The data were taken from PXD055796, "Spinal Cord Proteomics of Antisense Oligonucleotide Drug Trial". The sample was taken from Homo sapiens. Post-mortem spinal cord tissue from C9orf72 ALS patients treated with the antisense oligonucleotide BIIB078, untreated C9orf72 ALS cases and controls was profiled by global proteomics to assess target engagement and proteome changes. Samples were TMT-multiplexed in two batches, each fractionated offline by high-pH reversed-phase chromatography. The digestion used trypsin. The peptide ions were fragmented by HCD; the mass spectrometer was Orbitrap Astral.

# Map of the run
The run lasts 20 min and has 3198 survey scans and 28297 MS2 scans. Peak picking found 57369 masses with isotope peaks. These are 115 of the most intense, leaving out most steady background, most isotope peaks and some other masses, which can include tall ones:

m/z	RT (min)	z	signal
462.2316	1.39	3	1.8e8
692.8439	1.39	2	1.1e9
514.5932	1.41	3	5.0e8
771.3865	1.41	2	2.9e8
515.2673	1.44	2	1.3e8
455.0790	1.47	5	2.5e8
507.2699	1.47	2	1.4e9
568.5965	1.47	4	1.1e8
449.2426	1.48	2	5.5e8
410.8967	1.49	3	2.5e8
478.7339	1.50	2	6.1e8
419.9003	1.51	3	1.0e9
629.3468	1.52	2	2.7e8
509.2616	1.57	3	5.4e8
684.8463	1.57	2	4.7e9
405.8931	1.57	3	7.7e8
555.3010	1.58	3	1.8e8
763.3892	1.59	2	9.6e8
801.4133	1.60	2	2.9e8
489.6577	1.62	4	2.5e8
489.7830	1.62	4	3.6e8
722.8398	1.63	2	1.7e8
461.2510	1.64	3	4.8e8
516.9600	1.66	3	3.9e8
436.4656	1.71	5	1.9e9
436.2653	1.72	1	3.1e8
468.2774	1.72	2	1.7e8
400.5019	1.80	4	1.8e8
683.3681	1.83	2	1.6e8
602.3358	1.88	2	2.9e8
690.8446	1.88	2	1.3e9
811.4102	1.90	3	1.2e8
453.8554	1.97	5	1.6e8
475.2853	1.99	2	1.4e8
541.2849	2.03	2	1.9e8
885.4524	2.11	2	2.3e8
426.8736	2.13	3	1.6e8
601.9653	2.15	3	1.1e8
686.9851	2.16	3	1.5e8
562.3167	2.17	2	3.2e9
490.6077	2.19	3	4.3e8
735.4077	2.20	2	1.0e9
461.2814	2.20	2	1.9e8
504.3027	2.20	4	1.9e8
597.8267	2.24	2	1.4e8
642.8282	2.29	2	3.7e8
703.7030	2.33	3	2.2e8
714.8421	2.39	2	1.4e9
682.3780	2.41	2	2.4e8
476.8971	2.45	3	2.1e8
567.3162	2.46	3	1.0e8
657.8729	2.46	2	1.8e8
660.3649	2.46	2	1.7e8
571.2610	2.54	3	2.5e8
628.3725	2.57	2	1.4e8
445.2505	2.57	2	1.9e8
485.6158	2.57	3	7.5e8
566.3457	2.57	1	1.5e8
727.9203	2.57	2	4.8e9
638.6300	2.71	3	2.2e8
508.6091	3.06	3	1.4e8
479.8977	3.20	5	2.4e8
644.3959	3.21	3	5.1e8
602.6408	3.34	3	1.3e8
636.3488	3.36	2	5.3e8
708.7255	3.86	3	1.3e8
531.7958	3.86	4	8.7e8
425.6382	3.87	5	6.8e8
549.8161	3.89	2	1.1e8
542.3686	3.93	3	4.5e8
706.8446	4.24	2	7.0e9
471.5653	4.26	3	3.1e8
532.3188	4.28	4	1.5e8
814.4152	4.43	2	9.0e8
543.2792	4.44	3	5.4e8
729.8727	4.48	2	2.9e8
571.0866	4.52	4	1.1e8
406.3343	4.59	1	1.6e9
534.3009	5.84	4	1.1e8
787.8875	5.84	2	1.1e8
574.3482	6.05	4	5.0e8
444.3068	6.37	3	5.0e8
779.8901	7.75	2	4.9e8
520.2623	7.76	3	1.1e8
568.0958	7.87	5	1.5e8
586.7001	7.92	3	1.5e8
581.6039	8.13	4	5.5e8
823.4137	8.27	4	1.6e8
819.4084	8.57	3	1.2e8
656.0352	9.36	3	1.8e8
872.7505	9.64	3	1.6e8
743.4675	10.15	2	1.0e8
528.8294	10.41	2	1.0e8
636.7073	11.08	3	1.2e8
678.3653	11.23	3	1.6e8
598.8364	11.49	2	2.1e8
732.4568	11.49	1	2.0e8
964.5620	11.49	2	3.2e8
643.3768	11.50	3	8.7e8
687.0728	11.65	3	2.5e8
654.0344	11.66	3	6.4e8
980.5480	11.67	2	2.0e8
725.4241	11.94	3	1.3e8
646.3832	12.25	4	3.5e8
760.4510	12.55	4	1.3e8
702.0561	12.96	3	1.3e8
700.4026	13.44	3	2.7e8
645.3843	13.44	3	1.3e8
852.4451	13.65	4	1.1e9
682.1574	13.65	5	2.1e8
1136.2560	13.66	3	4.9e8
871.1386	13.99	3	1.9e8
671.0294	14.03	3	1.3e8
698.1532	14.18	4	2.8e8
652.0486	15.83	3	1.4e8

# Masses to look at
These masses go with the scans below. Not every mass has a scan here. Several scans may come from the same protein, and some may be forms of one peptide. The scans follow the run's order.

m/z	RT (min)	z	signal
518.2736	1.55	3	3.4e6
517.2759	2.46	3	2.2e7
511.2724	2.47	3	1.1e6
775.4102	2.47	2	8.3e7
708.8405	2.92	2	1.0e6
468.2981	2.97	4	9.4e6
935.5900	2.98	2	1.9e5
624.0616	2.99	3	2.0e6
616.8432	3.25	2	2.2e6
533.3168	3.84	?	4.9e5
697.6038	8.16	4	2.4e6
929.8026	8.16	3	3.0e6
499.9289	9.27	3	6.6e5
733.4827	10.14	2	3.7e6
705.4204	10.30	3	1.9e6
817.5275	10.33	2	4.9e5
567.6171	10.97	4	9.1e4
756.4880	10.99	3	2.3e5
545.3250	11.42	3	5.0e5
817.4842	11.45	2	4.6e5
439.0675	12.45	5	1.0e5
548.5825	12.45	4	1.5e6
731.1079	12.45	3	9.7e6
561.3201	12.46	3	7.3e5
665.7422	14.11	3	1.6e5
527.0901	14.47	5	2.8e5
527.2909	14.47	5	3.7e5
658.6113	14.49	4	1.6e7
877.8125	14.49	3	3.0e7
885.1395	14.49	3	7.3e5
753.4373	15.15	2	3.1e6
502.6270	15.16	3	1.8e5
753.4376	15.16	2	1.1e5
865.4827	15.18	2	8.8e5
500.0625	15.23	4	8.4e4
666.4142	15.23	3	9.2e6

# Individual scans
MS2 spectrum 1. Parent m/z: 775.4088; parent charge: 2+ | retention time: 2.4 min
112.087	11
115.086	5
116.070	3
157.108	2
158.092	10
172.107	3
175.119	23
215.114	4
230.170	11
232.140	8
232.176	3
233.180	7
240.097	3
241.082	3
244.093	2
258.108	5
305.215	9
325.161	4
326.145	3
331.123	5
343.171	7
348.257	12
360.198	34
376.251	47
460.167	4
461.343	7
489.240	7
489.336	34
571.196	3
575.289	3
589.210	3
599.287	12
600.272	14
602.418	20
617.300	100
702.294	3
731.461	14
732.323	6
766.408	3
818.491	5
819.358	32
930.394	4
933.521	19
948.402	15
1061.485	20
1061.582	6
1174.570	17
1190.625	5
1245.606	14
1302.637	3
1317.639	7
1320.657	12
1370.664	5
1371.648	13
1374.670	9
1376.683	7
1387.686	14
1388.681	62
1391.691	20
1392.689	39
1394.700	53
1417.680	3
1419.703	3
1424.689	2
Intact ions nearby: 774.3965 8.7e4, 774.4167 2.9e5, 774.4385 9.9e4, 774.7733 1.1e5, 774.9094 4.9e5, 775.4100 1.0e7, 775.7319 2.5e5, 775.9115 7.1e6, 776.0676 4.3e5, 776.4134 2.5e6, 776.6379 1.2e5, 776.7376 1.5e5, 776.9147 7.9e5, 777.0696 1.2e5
What each peak is:
175.119 y1 +R
232.140 y2 +G
360.198 y3 +Q
489.240 y4 +E
617.300 y5 +Q
732.323 y6 +D
819.358 y7 +S
948.402 y8 +E
1061.485 y9 +I
1174.570 y10 +I
376.251 b1 +(tmtpro)-A
489.336 b2 +I
602.418 b3 +I
731.461 b4 +E
818.491 b5 +S
933.521 b6 +D
1061.582 b7 +Q
1190.625 b8 +E
157.108 y1-H2O
158.092 y1-NH3
215.114 y2-NH3
343.171 y3-NH3
599.287 y5-H2O
600.272 y5-NH3
930.394 y8-H2O
348.257 a1
461.343 a2
766.408 parent-H2O++
240.097 int. QE-H2O
244.093 int. DQ
258.108 int. QE
331.123 int. SDQ
460.167 int. ESDQ
112.087 Imm-R-NH3
305.215 intact tag
Best match: (tmtpro)-AIIESDQEQGR
Est. probability: 99%

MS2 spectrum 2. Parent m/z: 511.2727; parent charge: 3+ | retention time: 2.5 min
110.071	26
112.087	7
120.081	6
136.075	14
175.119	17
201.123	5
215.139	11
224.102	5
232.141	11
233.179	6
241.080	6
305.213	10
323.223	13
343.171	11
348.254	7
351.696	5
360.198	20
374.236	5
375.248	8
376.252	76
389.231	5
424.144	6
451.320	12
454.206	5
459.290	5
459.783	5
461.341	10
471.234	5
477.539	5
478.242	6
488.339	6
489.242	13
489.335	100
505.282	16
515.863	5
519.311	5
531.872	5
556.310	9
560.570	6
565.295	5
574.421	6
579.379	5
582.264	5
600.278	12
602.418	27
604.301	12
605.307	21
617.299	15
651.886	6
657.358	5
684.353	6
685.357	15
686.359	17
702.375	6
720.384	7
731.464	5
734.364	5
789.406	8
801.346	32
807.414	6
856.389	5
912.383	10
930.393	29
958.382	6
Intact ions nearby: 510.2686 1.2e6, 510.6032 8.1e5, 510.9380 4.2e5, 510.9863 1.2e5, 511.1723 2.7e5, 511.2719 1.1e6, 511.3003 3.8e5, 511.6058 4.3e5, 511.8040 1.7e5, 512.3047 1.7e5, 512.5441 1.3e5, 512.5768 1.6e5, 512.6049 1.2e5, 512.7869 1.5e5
Relative to scan 1, this peptide measures about 18.01 Da lighter. Recurring here: that scan's b2, b3, b4, y1, y2, y3, y4 and y5. Moved by the same mass: scan 1's y7 to 801.346, y8 to 930.393.
What each peak is:
175.119 y1 +R
232.141 y2 +G
360.198 y3 +Q
489.242 y4 +E
617.299 y5 +Q
801.346 y7 +S(-h2o)D
930.393 y8 +E
376.252 b1 +(tmtpro)-A
489.335 b2 +I
602.418 b3 +I
731.464 b4 +E
343.171 y3-NH3
471.234 y4-H2O
600.278 y5-NH3
912.383 y8-H2O
348.254 a1
461.341 a2
574.421 a3
112.087 Imm-R-NH3
305.213 intact tag
Best match: (tmtpro)-AIIES(-h2o)DQEQGR
Est. probability: 55%
Other candidates: (tmtpro)-AIIESD(-h2o)QEQGR, probability 35%

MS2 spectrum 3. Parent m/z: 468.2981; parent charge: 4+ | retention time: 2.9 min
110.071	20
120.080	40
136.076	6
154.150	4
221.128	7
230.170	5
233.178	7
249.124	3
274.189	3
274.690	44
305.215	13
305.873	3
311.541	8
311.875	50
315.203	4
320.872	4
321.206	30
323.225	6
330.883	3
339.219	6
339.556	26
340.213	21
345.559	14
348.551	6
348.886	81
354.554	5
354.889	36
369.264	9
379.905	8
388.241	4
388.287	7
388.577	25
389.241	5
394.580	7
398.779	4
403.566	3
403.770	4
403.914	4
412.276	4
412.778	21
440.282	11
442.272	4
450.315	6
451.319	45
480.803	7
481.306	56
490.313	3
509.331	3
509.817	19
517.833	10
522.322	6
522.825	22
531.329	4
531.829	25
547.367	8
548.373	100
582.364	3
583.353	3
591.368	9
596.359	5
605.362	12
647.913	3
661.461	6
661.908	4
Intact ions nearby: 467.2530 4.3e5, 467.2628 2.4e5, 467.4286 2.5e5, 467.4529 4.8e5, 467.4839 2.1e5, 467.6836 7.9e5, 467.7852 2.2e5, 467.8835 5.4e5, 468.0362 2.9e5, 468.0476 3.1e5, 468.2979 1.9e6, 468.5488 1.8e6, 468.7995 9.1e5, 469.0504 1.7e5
What each peak is:
451.319 y1 +K(tmtpro)
548.373 y2 +P
274.690 y2++
661.461 y3 +L
369.264 b1++ +(tmtpro)-K(tmtpro)
412.778 b2++ +S
481.306 b3++ +H
321.206 b3+++
531.829 b4++ +T
354.889 b4+++
605.362 b5++ +F
403.914 b5+++
661.908 b6++ +L
403.770 b2-H2O++
522.825 b4-H2O++
596.359 b5-H2O++
221.128 int. TF-CO
249.124 int. TF
110.071 Imm-H
120.080 Imm-F
305.215 intact tag
Best match: (tmtpro)-K(tmtpro)SHTFLPK(tmtpro)
Est. probability: 99%

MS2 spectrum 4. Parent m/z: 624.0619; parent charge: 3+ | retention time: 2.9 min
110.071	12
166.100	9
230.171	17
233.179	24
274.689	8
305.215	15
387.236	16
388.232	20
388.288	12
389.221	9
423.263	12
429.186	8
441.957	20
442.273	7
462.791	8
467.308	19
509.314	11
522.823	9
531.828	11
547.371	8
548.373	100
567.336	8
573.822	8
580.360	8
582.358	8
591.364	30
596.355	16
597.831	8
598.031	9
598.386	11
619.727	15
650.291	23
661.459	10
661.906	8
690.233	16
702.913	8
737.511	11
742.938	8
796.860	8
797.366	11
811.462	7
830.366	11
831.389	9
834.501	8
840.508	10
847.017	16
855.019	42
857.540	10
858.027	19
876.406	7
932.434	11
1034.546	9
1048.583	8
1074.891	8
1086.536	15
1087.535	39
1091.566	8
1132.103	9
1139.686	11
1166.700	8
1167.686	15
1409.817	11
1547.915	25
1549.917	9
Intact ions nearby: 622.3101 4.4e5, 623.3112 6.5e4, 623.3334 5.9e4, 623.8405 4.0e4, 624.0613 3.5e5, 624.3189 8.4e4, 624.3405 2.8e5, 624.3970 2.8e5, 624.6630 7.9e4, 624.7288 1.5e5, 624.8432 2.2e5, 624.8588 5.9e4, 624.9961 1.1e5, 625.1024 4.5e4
The same neutral mass as scan 3, at another charge and at about the same time. Shared peaks include scan 3's b4++, b6++, y2, y2++ and y3.
What each peak is:
548.373 y2 +PK(tmtpro)
274.689 y2++
661.459 y3 +L
567.336 y7++
737.511 b1 +(tmtpro)-K(tmtpro)
531.828 b4++ +SHT
661.906 b6++ +FL
522.823 b4-H2O++
596.355 b5-H2O++
110.071 Imm-H
305.215 intact tag
Best match: (tmtpro)-K(tmtpro)SHTFLPK(tmtpro)
Est. probability: 90%

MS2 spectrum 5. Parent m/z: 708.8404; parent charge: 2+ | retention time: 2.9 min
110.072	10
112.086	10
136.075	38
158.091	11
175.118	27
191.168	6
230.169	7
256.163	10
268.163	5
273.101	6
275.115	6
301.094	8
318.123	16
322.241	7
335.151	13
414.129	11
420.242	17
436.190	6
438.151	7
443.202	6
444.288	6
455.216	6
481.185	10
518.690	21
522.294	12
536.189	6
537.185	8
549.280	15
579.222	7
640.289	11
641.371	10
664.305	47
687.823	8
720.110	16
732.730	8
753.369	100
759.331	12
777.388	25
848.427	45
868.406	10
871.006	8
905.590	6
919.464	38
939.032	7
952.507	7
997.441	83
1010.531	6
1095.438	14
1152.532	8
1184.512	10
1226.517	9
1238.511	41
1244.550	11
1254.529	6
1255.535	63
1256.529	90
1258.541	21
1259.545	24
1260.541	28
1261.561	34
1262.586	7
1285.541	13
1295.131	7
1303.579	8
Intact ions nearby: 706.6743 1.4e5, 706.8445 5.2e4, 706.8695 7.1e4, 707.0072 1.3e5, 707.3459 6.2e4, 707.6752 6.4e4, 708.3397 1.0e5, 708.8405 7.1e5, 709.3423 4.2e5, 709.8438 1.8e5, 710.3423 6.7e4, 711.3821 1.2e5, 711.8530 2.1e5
What each peak is:
175.118 y1 +R
335.151 y2 +C(cam)
640.289 y5 +AAY
753.369 y6 +L
868.406 y7 +D
997.441 y8 +E
420.242 b1 +(tmtpro)-D
549.280 b2 +E
664.305 b3 +D
777.388 b4 +L
848.427 b5 +A
919.464 b6 +A
158.091 y1-NH3
318.123 y2-NH3
481.185 y3-NH3
256.163 int. LAA
112.086 Imm-R-NH3
136.075 Imm-Y
Best match: (tmtpro)-DEDLAAYC(cam)R
Est. probability: 99%

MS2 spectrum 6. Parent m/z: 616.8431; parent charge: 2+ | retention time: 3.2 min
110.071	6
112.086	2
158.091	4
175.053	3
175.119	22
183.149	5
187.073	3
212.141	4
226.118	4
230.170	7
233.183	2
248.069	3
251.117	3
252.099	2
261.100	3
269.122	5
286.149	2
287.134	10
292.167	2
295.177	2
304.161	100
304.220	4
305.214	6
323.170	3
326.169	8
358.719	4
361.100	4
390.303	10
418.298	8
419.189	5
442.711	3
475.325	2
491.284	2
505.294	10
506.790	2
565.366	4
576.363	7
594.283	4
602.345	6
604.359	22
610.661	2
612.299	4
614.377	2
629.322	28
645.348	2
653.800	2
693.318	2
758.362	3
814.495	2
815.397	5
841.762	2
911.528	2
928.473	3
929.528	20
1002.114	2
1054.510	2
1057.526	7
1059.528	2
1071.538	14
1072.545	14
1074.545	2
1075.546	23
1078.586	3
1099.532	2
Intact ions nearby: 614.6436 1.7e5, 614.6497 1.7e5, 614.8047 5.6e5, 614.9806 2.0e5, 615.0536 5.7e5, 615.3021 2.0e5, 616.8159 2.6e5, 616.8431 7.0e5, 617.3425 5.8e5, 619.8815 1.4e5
What each peak is:
175.119 y1 +R
304.161 y2 +E
419.189 y3 +D
629.322 y5 +PI
758.362 y6 +E
815.397 y7 +G
418.298 b1 +(tmtpro)-I
475.325 b2 +G
604.359 b3 +E
814.495 b5 +PI
929.528 b6 +D
158.091 y1-NH3
286.149 y2-H2O
287.134 y2-NH3
612.299 y5-NH3
911.528 b6-H2O
390.303 a1
576.363 a3
187.073 int. GE
326.169 int. PID
112.086 Imm-R-NH3
305.214 intact tag
Best match: (tmtpro)-IGEPIDER
Est. probability: 99%

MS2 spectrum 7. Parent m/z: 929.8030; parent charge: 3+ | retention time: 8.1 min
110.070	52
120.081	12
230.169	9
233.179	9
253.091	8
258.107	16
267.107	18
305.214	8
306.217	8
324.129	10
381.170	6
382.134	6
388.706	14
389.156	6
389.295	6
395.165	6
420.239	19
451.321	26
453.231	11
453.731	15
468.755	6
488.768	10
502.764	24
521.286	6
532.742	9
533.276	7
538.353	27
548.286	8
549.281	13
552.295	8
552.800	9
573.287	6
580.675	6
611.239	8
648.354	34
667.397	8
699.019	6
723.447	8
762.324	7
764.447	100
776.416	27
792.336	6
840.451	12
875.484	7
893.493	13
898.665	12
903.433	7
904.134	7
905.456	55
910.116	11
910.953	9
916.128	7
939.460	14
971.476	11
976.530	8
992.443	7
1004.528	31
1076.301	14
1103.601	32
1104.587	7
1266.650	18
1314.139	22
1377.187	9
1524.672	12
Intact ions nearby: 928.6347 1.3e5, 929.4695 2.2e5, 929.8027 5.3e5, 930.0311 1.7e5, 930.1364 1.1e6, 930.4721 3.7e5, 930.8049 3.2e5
What each peak is:
451.321 y1 +K(tmtpro)
538.353 y2 +S
667.397 y3 +E
764.447 y4 +P
893.493 y5 +E
573.287 y7++ +DH
420.239 b1 +(tmtpro)-D
549.281 b2 +E
648.354 b3 +V
776.416 b4 +Q
905.456 b5 +E
1004.528 b6 +V
1103.601 b7 +V
1266.650 b8 +Y
875.484 y5-H2O
939.460 b14-NH3++
521.286 a2
976.530 a6
253.091 int. DH
258.107 int. QE
267.107 int. HE
324.129 int. ADH
382.134 int. DHE
395.165 int. AADH
110.070 Imm-H
120.081 Imm-F
305.214 intact tag
Best match: (tmtpro)-DEVQEVVYFSAADHEPESK(tmtpro)
Est. probability: 99%

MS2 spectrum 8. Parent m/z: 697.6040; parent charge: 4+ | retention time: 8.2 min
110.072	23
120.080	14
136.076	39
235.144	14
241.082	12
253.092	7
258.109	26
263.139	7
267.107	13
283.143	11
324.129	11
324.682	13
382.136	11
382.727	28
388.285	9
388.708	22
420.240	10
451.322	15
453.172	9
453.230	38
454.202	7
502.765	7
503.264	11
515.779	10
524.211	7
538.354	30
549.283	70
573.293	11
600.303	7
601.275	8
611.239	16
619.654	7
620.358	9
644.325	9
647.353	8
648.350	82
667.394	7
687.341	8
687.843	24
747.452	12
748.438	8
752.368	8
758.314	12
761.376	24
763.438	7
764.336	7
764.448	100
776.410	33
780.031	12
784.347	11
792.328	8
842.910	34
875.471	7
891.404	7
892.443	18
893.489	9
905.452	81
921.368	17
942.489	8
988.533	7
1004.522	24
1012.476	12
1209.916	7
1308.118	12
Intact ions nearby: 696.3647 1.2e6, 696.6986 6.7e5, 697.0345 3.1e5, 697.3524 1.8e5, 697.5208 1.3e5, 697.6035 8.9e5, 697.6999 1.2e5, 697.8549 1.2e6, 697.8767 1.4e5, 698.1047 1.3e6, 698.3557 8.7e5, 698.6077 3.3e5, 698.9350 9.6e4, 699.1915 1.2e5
Same neutral mass as scan 7, in a different charge state and at about the same time. Recurring here: scan 7's b5, b6, y1, y2, y3, y4, y5 and y7++.
What each peak is:
451.322 y1 +K(tmtpro)
538.354 y2 +S
667.394 y3 +E
764.448 y4 +P
382.727 y4++
893.489 y5 +E
515.779 y6++ +H
573.293 y7++ +D
644.325 y9++ +AA
687.843 y10++ +S
761.376 y11++ +F
842.910 y12++ +Y
892.443 y13++ +V
420.240 b1 +(tmtpro)-D
549.283 b2 +E
648.350 b3 +V
776.410 b4 +Q
905.452 b5 +E
1004.522 b6 +V
1012.476 b15++
875.471 y5-H2O
600.303 y8-NH3++
752.368 y11-H2O++
620.358 a3
235.144 int. VY-CO
253.092 int. DH
258.109 int. QE
263.139 int. VY
267.107 int. HE
324.129 int. ADH
382.136 int. DHE
453.172 int. ADHE
110.072 Imm-H
120.080 Imm-F
136.076 Imm-Y
Best match: (tmtpro)-DEVQEVVYFSAADHEPESK(tmtpro)
Est. probability: 99%

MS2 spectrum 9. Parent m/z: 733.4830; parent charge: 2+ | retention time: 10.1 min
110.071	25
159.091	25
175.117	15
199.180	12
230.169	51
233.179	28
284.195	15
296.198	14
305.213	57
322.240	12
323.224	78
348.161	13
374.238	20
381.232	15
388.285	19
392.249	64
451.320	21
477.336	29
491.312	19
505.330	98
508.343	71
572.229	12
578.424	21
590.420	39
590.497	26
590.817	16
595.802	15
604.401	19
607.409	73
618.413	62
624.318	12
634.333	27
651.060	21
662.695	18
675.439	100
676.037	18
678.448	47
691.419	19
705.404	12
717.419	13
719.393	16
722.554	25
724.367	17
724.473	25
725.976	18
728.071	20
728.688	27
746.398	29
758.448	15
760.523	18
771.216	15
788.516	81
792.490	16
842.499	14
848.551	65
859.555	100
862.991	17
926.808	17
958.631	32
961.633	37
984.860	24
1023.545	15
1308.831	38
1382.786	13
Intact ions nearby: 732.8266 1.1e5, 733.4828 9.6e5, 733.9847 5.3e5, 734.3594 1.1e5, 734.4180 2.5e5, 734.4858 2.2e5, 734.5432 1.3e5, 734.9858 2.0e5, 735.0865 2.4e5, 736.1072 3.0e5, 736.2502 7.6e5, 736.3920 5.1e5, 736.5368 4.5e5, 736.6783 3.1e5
What each peak is:
451.320 y1 +K(tmtpro)
508.343 y2 +G
607.409 y3 +V
848.551 y5 +QL
961.633 y6 +I
392.249 b1 +(tmtpro)-S
505.330 b2 +L
618.413 b3 +I
859.555 b5 +QL
958.631 b6 +V
491.312 y2-NH3
477.336 a2
590.420 a3
724.473 parent-H2O++
305.213 intact tag
Best match: (tmtpro)-SLIQLVGK(tmtpro)
Est. probability: 20%
Other candidates: (tmtpro)-SLIQVLGK(tmtpro), probability 5%

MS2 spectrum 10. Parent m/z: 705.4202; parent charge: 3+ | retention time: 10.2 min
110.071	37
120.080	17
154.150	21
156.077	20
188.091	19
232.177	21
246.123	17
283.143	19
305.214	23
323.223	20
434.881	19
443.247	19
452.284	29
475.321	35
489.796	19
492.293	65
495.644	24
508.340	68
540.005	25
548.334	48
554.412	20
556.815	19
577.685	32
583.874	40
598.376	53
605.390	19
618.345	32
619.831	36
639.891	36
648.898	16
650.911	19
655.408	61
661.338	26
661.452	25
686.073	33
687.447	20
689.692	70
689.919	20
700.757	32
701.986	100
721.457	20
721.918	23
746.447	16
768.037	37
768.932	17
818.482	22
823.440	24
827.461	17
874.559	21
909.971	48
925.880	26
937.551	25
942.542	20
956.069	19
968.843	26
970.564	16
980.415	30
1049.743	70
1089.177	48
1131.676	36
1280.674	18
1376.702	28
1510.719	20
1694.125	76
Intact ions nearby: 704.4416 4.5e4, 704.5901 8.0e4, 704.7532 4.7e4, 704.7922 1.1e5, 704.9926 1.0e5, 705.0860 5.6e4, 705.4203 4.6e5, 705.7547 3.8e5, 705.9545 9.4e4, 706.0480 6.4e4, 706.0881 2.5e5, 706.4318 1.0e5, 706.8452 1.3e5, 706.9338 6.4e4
What each peak is:
508.340 y2 +GK(tmtpro)
655.408 y3 +F
818.482 y4 +Y
1131.676 y7 +LVT
492.293 b3++ +(tmtpro)-K(tmtpro)MD
598.376 b5++ +LV
648.898 b6++ +T
639.891 b6-H2O++
721.918 b7-NH3++
120.080 Imm-F
305.214 intact tag
Best match: (tmtpro)-K(tmtpro)MDLVTYFGK(tmtpro)
Est. probability: 95%

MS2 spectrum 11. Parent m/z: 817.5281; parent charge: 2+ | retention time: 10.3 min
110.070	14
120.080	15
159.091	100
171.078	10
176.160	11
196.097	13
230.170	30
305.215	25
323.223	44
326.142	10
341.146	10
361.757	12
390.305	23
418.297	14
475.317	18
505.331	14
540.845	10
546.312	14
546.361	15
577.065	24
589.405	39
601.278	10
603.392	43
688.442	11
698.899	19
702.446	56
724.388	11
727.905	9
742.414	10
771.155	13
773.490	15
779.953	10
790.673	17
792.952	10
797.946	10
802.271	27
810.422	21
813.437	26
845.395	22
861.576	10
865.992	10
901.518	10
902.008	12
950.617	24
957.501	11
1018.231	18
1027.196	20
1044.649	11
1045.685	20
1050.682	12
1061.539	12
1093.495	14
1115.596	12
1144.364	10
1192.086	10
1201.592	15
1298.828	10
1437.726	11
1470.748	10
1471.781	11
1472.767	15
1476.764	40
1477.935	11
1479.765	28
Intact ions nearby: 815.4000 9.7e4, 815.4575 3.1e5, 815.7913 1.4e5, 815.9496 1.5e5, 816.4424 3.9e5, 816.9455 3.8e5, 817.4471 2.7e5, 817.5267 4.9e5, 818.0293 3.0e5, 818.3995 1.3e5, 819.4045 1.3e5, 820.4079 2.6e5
What each peak is:
861.576 y5
1045.685 y7 +LA
418.297 b1 +(tmtpro)-L
475.317 b2 +G
702.446 b4 +NL
773.490 b5 +A
603.392 b6++ +K(tmtpro)
390.305 a1
305.215 intact tag
Best match: (tmtpro)-LGNLAK(tmtpro)PTVI
Est. probability: 98%

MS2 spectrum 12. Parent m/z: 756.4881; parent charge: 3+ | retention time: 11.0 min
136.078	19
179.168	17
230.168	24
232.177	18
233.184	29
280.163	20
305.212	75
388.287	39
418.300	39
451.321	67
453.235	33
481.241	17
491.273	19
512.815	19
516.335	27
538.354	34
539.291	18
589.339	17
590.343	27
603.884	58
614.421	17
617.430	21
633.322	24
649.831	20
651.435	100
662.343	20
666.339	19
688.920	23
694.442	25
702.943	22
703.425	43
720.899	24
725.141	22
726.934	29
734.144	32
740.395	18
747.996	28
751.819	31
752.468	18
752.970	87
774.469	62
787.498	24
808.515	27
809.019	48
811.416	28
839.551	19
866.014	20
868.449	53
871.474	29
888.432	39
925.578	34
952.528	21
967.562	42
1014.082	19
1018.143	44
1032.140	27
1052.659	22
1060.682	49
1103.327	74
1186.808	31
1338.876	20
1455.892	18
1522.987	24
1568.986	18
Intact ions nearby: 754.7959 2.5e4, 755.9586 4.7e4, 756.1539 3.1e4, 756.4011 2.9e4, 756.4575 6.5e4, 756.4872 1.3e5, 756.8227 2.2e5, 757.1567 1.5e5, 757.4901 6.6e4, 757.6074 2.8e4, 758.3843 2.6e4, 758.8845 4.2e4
What each peak is:
451.321 y1 +K(tmtpro)
538.354 y2 +S
651.435 y3 +I
839.551 y10++
925.578 y12++ +GN(deam)
418.300 b1 +(tmtpro)-L
590.343 b3 +GN(deam)
703.425 b4 +L
774.469 b5 +A
603.884 b6++ +K(tmtpro)
702.943 b8++ +PT
752.468 b9++ +V
809.019 b10++ +I
617.430 int. LAK(tmtpro)
305.212 intact tag
Best match: (tmtpro)-LGN(deam)LAK(tmtpro)PTVIISK(tmtpro)
Est. probability: 95%

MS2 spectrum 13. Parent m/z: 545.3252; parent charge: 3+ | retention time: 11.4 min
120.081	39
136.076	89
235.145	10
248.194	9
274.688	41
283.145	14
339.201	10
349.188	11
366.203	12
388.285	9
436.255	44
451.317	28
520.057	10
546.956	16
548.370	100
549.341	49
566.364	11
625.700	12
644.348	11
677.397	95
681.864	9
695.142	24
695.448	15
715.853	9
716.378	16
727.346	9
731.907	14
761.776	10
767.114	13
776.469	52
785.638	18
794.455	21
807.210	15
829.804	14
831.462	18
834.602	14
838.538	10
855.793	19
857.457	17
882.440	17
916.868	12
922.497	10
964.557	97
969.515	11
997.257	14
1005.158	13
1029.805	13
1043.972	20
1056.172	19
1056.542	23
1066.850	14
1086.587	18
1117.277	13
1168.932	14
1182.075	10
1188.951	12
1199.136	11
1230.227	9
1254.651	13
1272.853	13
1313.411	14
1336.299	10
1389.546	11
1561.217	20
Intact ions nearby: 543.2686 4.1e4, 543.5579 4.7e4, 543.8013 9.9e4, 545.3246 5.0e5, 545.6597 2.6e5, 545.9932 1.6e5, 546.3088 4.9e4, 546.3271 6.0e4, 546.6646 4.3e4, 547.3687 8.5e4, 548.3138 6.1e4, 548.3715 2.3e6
What each peak is:
451.317 y1 +K(tmtpro)
548.370 y2 +P
274.688 y2++
695.448 y3 +F
436.255 b1 +(tmtpro)-M
549.341 b2 +I
677.397 b3 +Q
776.469 b4 +V
1086.587 b6 +YF
922.497 b5-NH3
120.081 Imm-F
136.076 Imm-Y
Best match: (tmtpro)-MIQVYFPK(tmtpro)
Est. probability: 99%

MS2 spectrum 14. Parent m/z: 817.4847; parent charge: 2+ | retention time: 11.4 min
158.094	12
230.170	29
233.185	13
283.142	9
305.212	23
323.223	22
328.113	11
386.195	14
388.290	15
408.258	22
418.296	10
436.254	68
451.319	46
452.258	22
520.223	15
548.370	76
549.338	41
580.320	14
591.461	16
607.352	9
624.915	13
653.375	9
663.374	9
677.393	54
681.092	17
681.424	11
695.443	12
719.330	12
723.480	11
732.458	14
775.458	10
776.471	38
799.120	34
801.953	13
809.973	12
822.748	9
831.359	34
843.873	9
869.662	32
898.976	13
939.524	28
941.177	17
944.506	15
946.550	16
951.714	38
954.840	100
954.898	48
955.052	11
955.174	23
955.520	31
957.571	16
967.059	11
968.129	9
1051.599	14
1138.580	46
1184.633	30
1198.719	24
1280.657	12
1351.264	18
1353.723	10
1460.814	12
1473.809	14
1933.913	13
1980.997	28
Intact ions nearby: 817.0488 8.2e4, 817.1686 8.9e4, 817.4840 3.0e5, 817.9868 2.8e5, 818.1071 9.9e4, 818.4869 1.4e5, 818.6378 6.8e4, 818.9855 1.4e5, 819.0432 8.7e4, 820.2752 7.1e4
Same neutral mass as scan 13, in a different charge state and at about the same time. Shared peaks include scan 13's b1, b2, b3, b4, y1, y2 and y3.
What each peak is:
451.319 y1 +K(tmtpro)
548.370 y2 +P
695.443 y3 +F
957.571 y5 +VY
1198.719 y7 +IQ
436.254 b1 +(tmtpro)-M
549.338 b2 +I
677.393 b3 +Q
776.471 b4 +V
939.524 b5 +Y
408.258 a1
305.212 intact tag
Best match: (tmtpro)-MIQVYFPK(tmtpro)
Est. probability: 99%

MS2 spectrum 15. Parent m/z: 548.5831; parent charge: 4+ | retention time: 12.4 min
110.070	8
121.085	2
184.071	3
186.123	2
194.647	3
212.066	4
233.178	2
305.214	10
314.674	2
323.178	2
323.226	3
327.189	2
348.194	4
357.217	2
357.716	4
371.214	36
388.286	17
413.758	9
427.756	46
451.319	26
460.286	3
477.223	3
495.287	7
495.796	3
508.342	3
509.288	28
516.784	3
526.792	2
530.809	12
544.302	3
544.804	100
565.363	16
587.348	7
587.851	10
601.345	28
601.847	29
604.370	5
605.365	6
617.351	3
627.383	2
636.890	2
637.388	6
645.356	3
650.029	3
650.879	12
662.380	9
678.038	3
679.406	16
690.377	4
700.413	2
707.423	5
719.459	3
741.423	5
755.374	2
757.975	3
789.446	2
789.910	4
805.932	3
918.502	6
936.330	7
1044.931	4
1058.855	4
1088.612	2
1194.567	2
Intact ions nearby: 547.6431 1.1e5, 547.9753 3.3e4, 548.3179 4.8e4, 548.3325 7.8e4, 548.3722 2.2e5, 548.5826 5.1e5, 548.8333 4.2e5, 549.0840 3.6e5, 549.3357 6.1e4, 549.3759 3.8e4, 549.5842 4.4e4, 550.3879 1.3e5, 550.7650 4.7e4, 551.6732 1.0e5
What each peak is:
451.319 y1 +K(tmtpro)
565.363 y2 +N
679.406 y3 +N
741.423 b4
371.214 b4++
427.756 b5++ +L
509.288 b6++ +Y
1088.612 b7 +A
544.804 b7++
601.345 b8++ +L
650.879 b9++ +V
707.423 b10++ +L
662.380 y3-NH3
348.194 int. LYA
110.070 Imm-H
305.214 intact tag
601.847 b8++ iso1
Best match: (tmtpro)-GLQ(deam)HLYALVLVNNK(tmtpro)
Est. probability: 95%

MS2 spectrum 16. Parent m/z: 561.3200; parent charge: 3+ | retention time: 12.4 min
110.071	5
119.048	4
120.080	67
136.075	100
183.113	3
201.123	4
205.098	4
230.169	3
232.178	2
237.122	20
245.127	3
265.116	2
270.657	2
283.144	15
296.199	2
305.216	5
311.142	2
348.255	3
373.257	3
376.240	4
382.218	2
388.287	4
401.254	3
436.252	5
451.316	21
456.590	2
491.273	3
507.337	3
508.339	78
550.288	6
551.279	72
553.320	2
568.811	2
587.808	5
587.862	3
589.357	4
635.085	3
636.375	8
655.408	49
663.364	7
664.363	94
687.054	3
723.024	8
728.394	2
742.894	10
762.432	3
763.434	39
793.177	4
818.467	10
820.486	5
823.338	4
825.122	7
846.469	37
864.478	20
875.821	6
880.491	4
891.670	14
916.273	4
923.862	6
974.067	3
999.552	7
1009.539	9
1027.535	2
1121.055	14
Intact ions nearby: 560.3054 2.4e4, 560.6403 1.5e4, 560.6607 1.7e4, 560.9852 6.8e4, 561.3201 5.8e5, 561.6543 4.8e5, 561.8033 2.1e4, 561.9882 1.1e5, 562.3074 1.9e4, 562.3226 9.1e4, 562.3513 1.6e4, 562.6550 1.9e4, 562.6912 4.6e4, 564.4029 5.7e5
Against scan 10, the neutral mass is about 432.30 Da lighter. Shared peaks include scan 10's y2, y3 and y4.
What each peak is:
451.316 y1 +K(tmtpro)
508.339 y2 +G
655.408 y3 +F
818.467 y4 +Y
436.252 b1 +(tmtpro)-M
551.279 b2 +D
664.363 b3 +L
763.434 b4 +V
864.478 b5 +T
1027.535 b6 +Y
846.469 b5-H2O
1009.539 b6-H2O
636.375 a3
999.552 a6
183.113 int. VT-H2O
201.123 int. VT
205.098 int. FG
237.122 int. TY-CO
265.116 int. TY
120.080 Imm-F
136.075 Imm-Y
Best match: (tmtpro)-MDLVTYFGK(tmtpro)
Est. probability: 99%

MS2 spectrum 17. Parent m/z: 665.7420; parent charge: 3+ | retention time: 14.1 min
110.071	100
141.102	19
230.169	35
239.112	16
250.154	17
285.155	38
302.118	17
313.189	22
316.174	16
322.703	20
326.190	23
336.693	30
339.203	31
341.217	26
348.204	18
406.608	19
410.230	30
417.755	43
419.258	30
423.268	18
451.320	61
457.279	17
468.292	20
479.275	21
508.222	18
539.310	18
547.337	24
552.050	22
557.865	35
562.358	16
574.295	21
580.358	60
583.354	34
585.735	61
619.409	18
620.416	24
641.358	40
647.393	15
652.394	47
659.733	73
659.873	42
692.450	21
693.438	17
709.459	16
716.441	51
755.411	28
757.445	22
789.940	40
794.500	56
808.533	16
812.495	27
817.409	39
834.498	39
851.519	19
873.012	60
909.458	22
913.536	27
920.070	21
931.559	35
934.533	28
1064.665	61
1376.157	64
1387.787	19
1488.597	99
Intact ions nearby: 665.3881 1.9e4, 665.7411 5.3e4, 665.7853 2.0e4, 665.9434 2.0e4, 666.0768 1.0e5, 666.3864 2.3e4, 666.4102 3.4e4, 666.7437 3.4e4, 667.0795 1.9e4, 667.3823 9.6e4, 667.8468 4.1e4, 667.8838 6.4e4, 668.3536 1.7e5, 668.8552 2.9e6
What each peak is:
451.320 y1 +K(tmtpro)
580.358 y2 +E
693.438 y3 +L
794.500 y4 +T
931.559 y5 +H
539.310 b2 +(tmtpro)-SF
652.394 b3 +L
1064.665 b7
562.358 y2-H2O
913.536 y5-H2O
457.279 y5-H2O++
834.498 b5-H2O
659.733 parent-H2O+++
110.071 Imm-H
Best match: (tmtpro)-SFLVTVIHTLEK(tmtpro)
Est. probability: 99%

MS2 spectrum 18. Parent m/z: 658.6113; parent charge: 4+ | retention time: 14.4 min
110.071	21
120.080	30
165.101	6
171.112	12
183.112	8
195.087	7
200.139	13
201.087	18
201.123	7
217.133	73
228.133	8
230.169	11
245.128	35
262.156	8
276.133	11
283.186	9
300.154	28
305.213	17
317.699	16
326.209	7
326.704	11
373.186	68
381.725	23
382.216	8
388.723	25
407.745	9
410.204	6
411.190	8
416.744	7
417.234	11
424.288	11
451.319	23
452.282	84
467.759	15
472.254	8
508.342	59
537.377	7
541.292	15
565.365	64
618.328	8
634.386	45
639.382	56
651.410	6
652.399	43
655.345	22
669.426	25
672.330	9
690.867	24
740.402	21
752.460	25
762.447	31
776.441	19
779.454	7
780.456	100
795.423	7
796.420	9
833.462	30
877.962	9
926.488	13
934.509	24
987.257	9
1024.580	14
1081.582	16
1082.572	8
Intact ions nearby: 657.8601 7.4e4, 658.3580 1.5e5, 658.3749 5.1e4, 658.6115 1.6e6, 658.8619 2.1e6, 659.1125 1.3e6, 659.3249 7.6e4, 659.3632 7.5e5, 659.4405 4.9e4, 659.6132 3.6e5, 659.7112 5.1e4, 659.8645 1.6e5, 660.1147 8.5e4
What each peak is:
451.319 y1 +K(tmtpro)
508.342 y2 +G
639.382 y3 +M
776.441 y4 +H
388.723 y4++
833.462 y5 +G
417.234 y5++
934.509 y6 +T
467.759 y6++
1081.582 y7 +F
541.292 y7++
655.345 y9++ +EV
690.867 y10++ +A
740.402 y11++ +V
877.962 y13++ +FQ
926.488 y14++ +P
452.282 b1 +(tmtpro)-F
565.365 b2 +L
652.399 b3 +S
780.456 b4 +Q
1024.580 b6 +PF
795.423 y12-H2O++
634.386 b3-H2O
762.447 b4-H2O
424.288 a1
537.377 a2
752.460 a4
171.112 int. VA
183.112 int. LS-H2O
195.087 int. GH
200.139 int. QV-CO
201.087 int. AE
201.123 int. LS
217.133 int. PF-CO
228.133 int. QV
245.128 int. PF
276.133 int. FQ
300.154 int. VAE
373.186 int. QPF
472.254 int. PFQV
672.330 int. PFQVAE
110.071 Imm-H
120.080 Imm-F
305.213 intact tag
Best match: (tmtpro)-FLSQPFQVAEVFTGHMGK(tmtpro)
Est. probability: 99%

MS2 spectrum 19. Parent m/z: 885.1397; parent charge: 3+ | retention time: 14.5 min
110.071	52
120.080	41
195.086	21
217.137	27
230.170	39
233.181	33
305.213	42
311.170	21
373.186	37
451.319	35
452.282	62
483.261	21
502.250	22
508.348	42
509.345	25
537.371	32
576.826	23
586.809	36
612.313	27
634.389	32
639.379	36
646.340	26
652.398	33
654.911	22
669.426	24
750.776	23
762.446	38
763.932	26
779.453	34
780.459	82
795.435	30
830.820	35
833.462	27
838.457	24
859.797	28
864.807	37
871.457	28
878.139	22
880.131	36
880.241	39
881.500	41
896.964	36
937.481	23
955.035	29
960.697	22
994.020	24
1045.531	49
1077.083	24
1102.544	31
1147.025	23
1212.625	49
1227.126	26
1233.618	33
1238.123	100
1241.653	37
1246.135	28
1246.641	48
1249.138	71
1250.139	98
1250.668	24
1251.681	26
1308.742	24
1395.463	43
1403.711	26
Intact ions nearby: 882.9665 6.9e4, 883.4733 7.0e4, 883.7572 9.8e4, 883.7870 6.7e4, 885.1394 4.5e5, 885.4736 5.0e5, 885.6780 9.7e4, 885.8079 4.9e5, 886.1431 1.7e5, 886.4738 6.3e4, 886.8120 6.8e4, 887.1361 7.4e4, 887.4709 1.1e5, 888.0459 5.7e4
What each peak is:
451.319 y1 +K(tmtpro)
639.379 y3 +MG
833.462 y5 +GH
937.481 y14++
452.282 b1 +(tmtpro)-F
652.398 b3 +LS
780.459 b4 +Q
634.389 b3-H2O
762.446 b4-H2O
537.371 a2
373.186 int. QPF
110.071 Imm-H
120.080 Imm-F
305.213 intact tag
Best match: (tmtpro)-FLSQPFQVAEVFTGHMGK(tmtpro) with a sodium ion in place of a proton (+21.982 Da); the site is not settled
Est. probability: 40%

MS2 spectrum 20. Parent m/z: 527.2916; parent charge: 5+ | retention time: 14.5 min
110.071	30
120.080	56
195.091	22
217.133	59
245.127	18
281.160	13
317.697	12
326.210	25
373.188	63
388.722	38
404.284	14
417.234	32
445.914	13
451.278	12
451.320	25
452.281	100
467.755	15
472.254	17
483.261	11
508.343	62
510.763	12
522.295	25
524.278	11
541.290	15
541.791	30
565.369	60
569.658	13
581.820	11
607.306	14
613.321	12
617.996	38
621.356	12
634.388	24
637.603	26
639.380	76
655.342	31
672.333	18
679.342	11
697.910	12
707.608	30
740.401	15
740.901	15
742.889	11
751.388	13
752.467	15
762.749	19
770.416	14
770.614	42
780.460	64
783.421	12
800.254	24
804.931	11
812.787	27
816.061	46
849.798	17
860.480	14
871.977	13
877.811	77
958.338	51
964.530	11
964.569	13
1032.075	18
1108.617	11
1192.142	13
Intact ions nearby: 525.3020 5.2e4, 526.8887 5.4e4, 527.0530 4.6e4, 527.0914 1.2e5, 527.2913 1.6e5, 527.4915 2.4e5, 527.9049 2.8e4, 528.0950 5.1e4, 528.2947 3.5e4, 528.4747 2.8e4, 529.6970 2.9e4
What each peak is:
451.320 y1 +K(tmtpro)
508.343 y2 +G
639.380 y3 +M
388.722 y4++ +H
417.234 y5++ +G
467.755 y6++ +T
541.290 y7++ +F
655.342 y9++ +EV
740.401 y11++ +VA
617.996 y14+++ +PFQ
452.281 b1 +(tmtpro)-F
565.369 b2 +L
780.460 b4 +SQ
581.820 y8-H2O++
634.388 b3-H2O
860.480 b5-NH3
752.467 a4
877.811 parent+++
217.133 int. PF-CO
245.127 int. PF
373.188 int. QPF
472.254 int. PFQV
672.333 int. PFQVAE
110.071 Imm-H
120.080 Imm-F
541.791 y7++ iso1
740.901 y11++ iso1
Best match: (tmtpro)-FLSQPFQVAEVFTGHMGK(tmtpro) at M+1
Est. probability: 99%

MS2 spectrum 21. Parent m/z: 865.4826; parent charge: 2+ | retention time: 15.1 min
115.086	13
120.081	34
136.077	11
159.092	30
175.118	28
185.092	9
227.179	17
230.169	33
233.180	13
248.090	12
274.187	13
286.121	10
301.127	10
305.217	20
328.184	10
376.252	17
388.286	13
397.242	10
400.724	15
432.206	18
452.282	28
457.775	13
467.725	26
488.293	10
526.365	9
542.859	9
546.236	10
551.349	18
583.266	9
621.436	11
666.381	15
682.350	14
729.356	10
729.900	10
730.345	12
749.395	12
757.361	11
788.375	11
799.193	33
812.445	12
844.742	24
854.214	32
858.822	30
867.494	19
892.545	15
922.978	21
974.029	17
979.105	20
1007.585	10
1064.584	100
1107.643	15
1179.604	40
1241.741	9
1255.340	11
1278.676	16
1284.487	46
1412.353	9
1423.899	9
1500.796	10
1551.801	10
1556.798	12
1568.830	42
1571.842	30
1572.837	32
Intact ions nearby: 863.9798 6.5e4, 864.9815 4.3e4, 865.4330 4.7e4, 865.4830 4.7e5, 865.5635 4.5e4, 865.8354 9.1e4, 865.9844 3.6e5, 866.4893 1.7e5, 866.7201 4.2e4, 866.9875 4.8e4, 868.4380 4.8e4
What each peak is:
175.118 y1 +R
274.187 y2 +V
1064.584 y8
1179.604 y9 +D
1278.676 y10 +V
452.282 b1 +(tmtpro)-F
551.349 b2 +V
666.381 b3 +D
892.545 b5 +IL
1107.643 b7 +TN
328.184 int. VDI
120.081 Imm-F
136.077 Imm-Y
159.092 Imm-W
Best match: (tmtpro)-FVDILTNWYVR
Est. probability: 99%

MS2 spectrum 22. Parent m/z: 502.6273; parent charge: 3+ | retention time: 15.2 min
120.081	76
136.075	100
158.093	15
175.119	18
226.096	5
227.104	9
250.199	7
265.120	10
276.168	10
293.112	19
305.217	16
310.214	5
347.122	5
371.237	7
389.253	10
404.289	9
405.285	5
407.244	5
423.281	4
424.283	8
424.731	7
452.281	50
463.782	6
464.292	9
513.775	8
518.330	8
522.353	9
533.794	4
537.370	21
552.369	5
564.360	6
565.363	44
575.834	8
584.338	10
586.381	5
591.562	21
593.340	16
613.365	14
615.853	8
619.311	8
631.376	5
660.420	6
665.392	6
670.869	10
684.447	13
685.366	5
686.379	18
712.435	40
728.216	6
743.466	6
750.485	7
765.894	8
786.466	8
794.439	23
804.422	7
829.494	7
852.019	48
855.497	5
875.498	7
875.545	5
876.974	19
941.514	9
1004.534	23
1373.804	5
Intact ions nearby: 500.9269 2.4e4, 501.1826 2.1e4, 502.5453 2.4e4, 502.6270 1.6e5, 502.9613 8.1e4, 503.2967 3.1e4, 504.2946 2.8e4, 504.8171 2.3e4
What each peak is:
175.119 y1 +R
276.168 y2 +T
389.253 y3 +L
631.376 y5 +EL
794.439 y6 +Y
941.514 y7 +F
452.281 b1 +(tmtpro)-F
565.363 b2 +I
712.435 b3 +F
875.498 b4 +Y
1004.534 b5 +E
158.093 y1-NH3
371.237 y3-H2O
613.365 y5-H2O
424.283 a1
537.370 a2
684.447 a3
265.120 int. YE-CO
293.112 int. YE
120.081 Imm-F
136.075 Imm-Y
305.217 intact tag
Best match: (tmtpro)-FIFYELLTR
Est. probability: 99%

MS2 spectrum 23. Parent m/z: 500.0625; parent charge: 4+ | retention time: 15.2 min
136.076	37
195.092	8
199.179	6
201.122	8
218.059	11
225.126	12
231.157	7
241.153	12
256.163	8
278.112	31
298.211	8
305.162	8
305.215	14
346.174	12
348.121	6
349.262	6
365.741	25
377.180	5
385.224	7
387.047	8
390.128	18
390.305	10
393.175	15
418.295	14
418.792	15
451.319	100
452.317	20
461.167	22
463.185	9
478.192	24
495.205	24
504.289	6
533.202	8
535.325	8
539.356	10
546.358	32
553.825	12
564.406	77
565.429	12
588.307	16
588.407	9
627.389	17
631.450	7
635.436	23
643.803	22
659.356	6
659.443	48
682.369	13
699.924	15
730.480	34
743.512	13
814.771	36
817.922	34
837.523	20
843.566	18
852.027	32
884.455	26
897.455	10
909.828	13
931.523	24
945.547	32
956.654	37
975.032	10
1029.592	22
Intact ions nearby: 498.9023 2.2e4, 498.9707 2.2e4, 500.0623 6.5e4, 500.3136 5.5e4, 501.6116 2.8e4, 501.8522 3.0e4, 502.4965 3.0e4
What each peak is:
451.319 y1 +K(tmtpro)
564.406 y2 +L
635.436 y3 +A
418.295 b1 +(tmtpro)-L
546.358 b3 +GA
659.443 b4 +L
730.480 b5 +A
843.566 b6 +L
956.654 b7 +I
390.305 a1
631.450 a4
298.211 int. LAL
478.192 int. YNEA
136.076 Imm-Y
305.215 intact tag
Best match: (tmtpro)-LGALALIYNEALK(tmtpro)
Est. probability: 99%

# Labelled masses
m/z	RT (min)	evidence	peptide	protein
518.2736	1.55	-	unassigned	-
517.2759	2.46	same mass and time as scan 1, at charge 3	(tmtpro)-AIIESDQEQGR	SCRN1
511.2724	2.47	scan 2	(tmtpro)-AIIES(-h2o)DQEQGR (site uncertain)	SCRN1
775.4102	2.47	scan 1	(tmtpro)-AIIESDQEQGR	SCRN1
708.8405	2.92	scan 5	(tmtpro)-DEDLAAYC(cam)R	CNP
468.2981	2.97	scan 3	(tmtpro)-K(tmtpro)SHTFLPK(tmtpro)	CNP
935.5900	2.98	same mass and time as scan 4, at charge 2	(tmtpro)-K(tmtpro)SHTFLPK(tmtpro)	CNP
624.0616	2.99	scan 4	(tmtpro)-K(tmtpro)SHTFLPK(tmtpro)	CNP
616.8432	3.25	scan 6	(tmtpro)-IGEPIDER	ATP5F1B
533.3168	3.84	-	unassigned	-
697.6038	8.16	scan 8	(tmtpro)-DEVQEVVYFSAADHEPESK(tmtpro)	SCRN1
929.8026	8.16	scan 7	(tmtpro)-DEVQEVVYFSAADHEPESK(tmtpro)	SCRN1
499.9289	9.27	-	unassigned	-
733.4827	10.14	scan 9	(tmtpro)-SLIQLVGK(tmtpro) (only a guess)	-
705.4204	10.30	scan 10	(tmtpro)-K(tmtpro)MDLVTYFGK(tmtpro)	CNP
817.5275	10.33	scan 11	(tmtpro)-LGNLAK(tmtpro)PTVI	PMP2
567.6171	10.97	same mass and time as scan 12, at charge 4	(tmtpro)-LGN(deam)LAK(tmtpro)PTVIISK(tmtpro)	PMP2
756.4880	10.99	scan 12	(tmtpro)-LGN(deam)LAK(tmtpro)PTVIISK(tmtpro)	PMP2
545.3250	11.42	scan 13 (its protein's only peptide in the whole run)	(tmtpro)-MIQVYFPK(tmtpro)	MRPS22 (rests on one peptide)
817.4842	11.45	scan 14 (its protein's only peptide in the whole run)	(tmtpro)-MIQVYFPK(tmtpro)	MRPS22 (rests on one peptide)
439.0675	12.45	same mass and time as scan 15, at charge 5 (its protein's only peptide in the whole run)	(tmtpro)-GLQ(deam)HLYALVLVNNK(tmtpro)	BGN (rests on one peptide)
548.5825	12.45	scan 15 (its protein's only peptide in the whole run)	(tmtpro)-GLQ(deam)HLYALVLVNNK(tmtpro)	BGN (rests on one peptide)
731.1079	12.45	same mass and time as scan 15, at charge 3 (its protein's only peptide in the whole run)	(tmtpro)-GLQ(deam)HLYALVLVNNK(tmtpro)	BGN (rests on one peptide)
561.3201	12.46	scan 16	(tmtpro)-MDLVTYFGK(tmtpro)	CNP
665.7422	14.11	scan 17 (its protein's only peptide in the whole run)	(tmtpro)-SFLVTVIHTLEK(tmtpro)	PLXNC1 (rests on one peptide)
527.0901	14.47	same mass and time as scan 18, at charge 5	(tmtpro)-FLSQPFQVAEVFTGHMGK(tmtpro)	ATP5F1B
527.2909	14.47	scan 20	(tmtpro)-FLSQPFQVAEVFTGHMGK(tmtpro) at M+1	ATP5F1B
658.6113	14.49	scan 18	(tmtpro)-FLSQPFQVAEVFTGHMGK(tmtpro)	ATP5F1B
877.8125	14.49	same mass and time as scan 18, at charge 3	(tmtpro)-FLSQPFQVAEVFTGHMGK(tmtpro)	ATP5F1B
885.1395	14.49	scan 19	(tmtpro)-FLSQPFQVAEVFTGHMGK(tmtpro) with a sodium ion in place of a proton (+21.982 Da) (unlocalised) (only a guess)	ATP5F1B, if the peptide is right
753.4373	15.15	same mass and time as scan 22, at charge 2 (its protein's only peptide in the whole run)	(tmtpro)-FIFYELLTR	PDE1C (rests on one peptide)
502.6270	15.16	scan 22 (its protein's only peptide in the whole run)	(tmtpro)-FIFYELLTR	PDE1C (rests on one peptide)
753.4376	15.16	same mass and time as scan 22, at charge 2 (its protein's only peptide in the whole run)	(tmtpro)-FIFYELLTR	PDE1C (rests on one peptide)
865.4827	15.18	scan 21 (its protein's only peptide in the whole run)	(tmtpro)-FVDILTNWYVR	IARS1 (rests on one peptide)
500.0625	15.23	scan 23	(tmtpro)-LGALALIYNEALK(tmtpro)	S100A6
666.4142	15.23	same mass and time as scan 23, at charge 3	(tmtpro)-LGALALIYNEALK(tmtpro)	S100A6

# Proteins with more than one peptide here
- Scans 1, 2, 7 and 8: 2 peptides of Secernin-1 (SCRN1, Q12765). These scans cover residues 33-51 and 356-366 of its 414 residues.
- Scans 3, 4, 5, 10 and 16: 4 peptides of 2',3'-cyclic-nucleotide 3'-phosphodiesterase (CNP, P09543). These scans cover residues 8-15, 104-112 and 235-244 of its 421 residues.
- Scans 6, 18 and 20: 2 peptides of ATP synthase F(1) complex subunit beta, mitochondrial (ATP5F1B, P06576). These scans cover residues 148-155 and 463-480 of its 529 residues. Scan 19 may belong here too.
- Scans 11 and 12: 2 peptides of Myelin P2 protein (PMP2, P02689). These scans cover residues 33-45 of its 132 residues.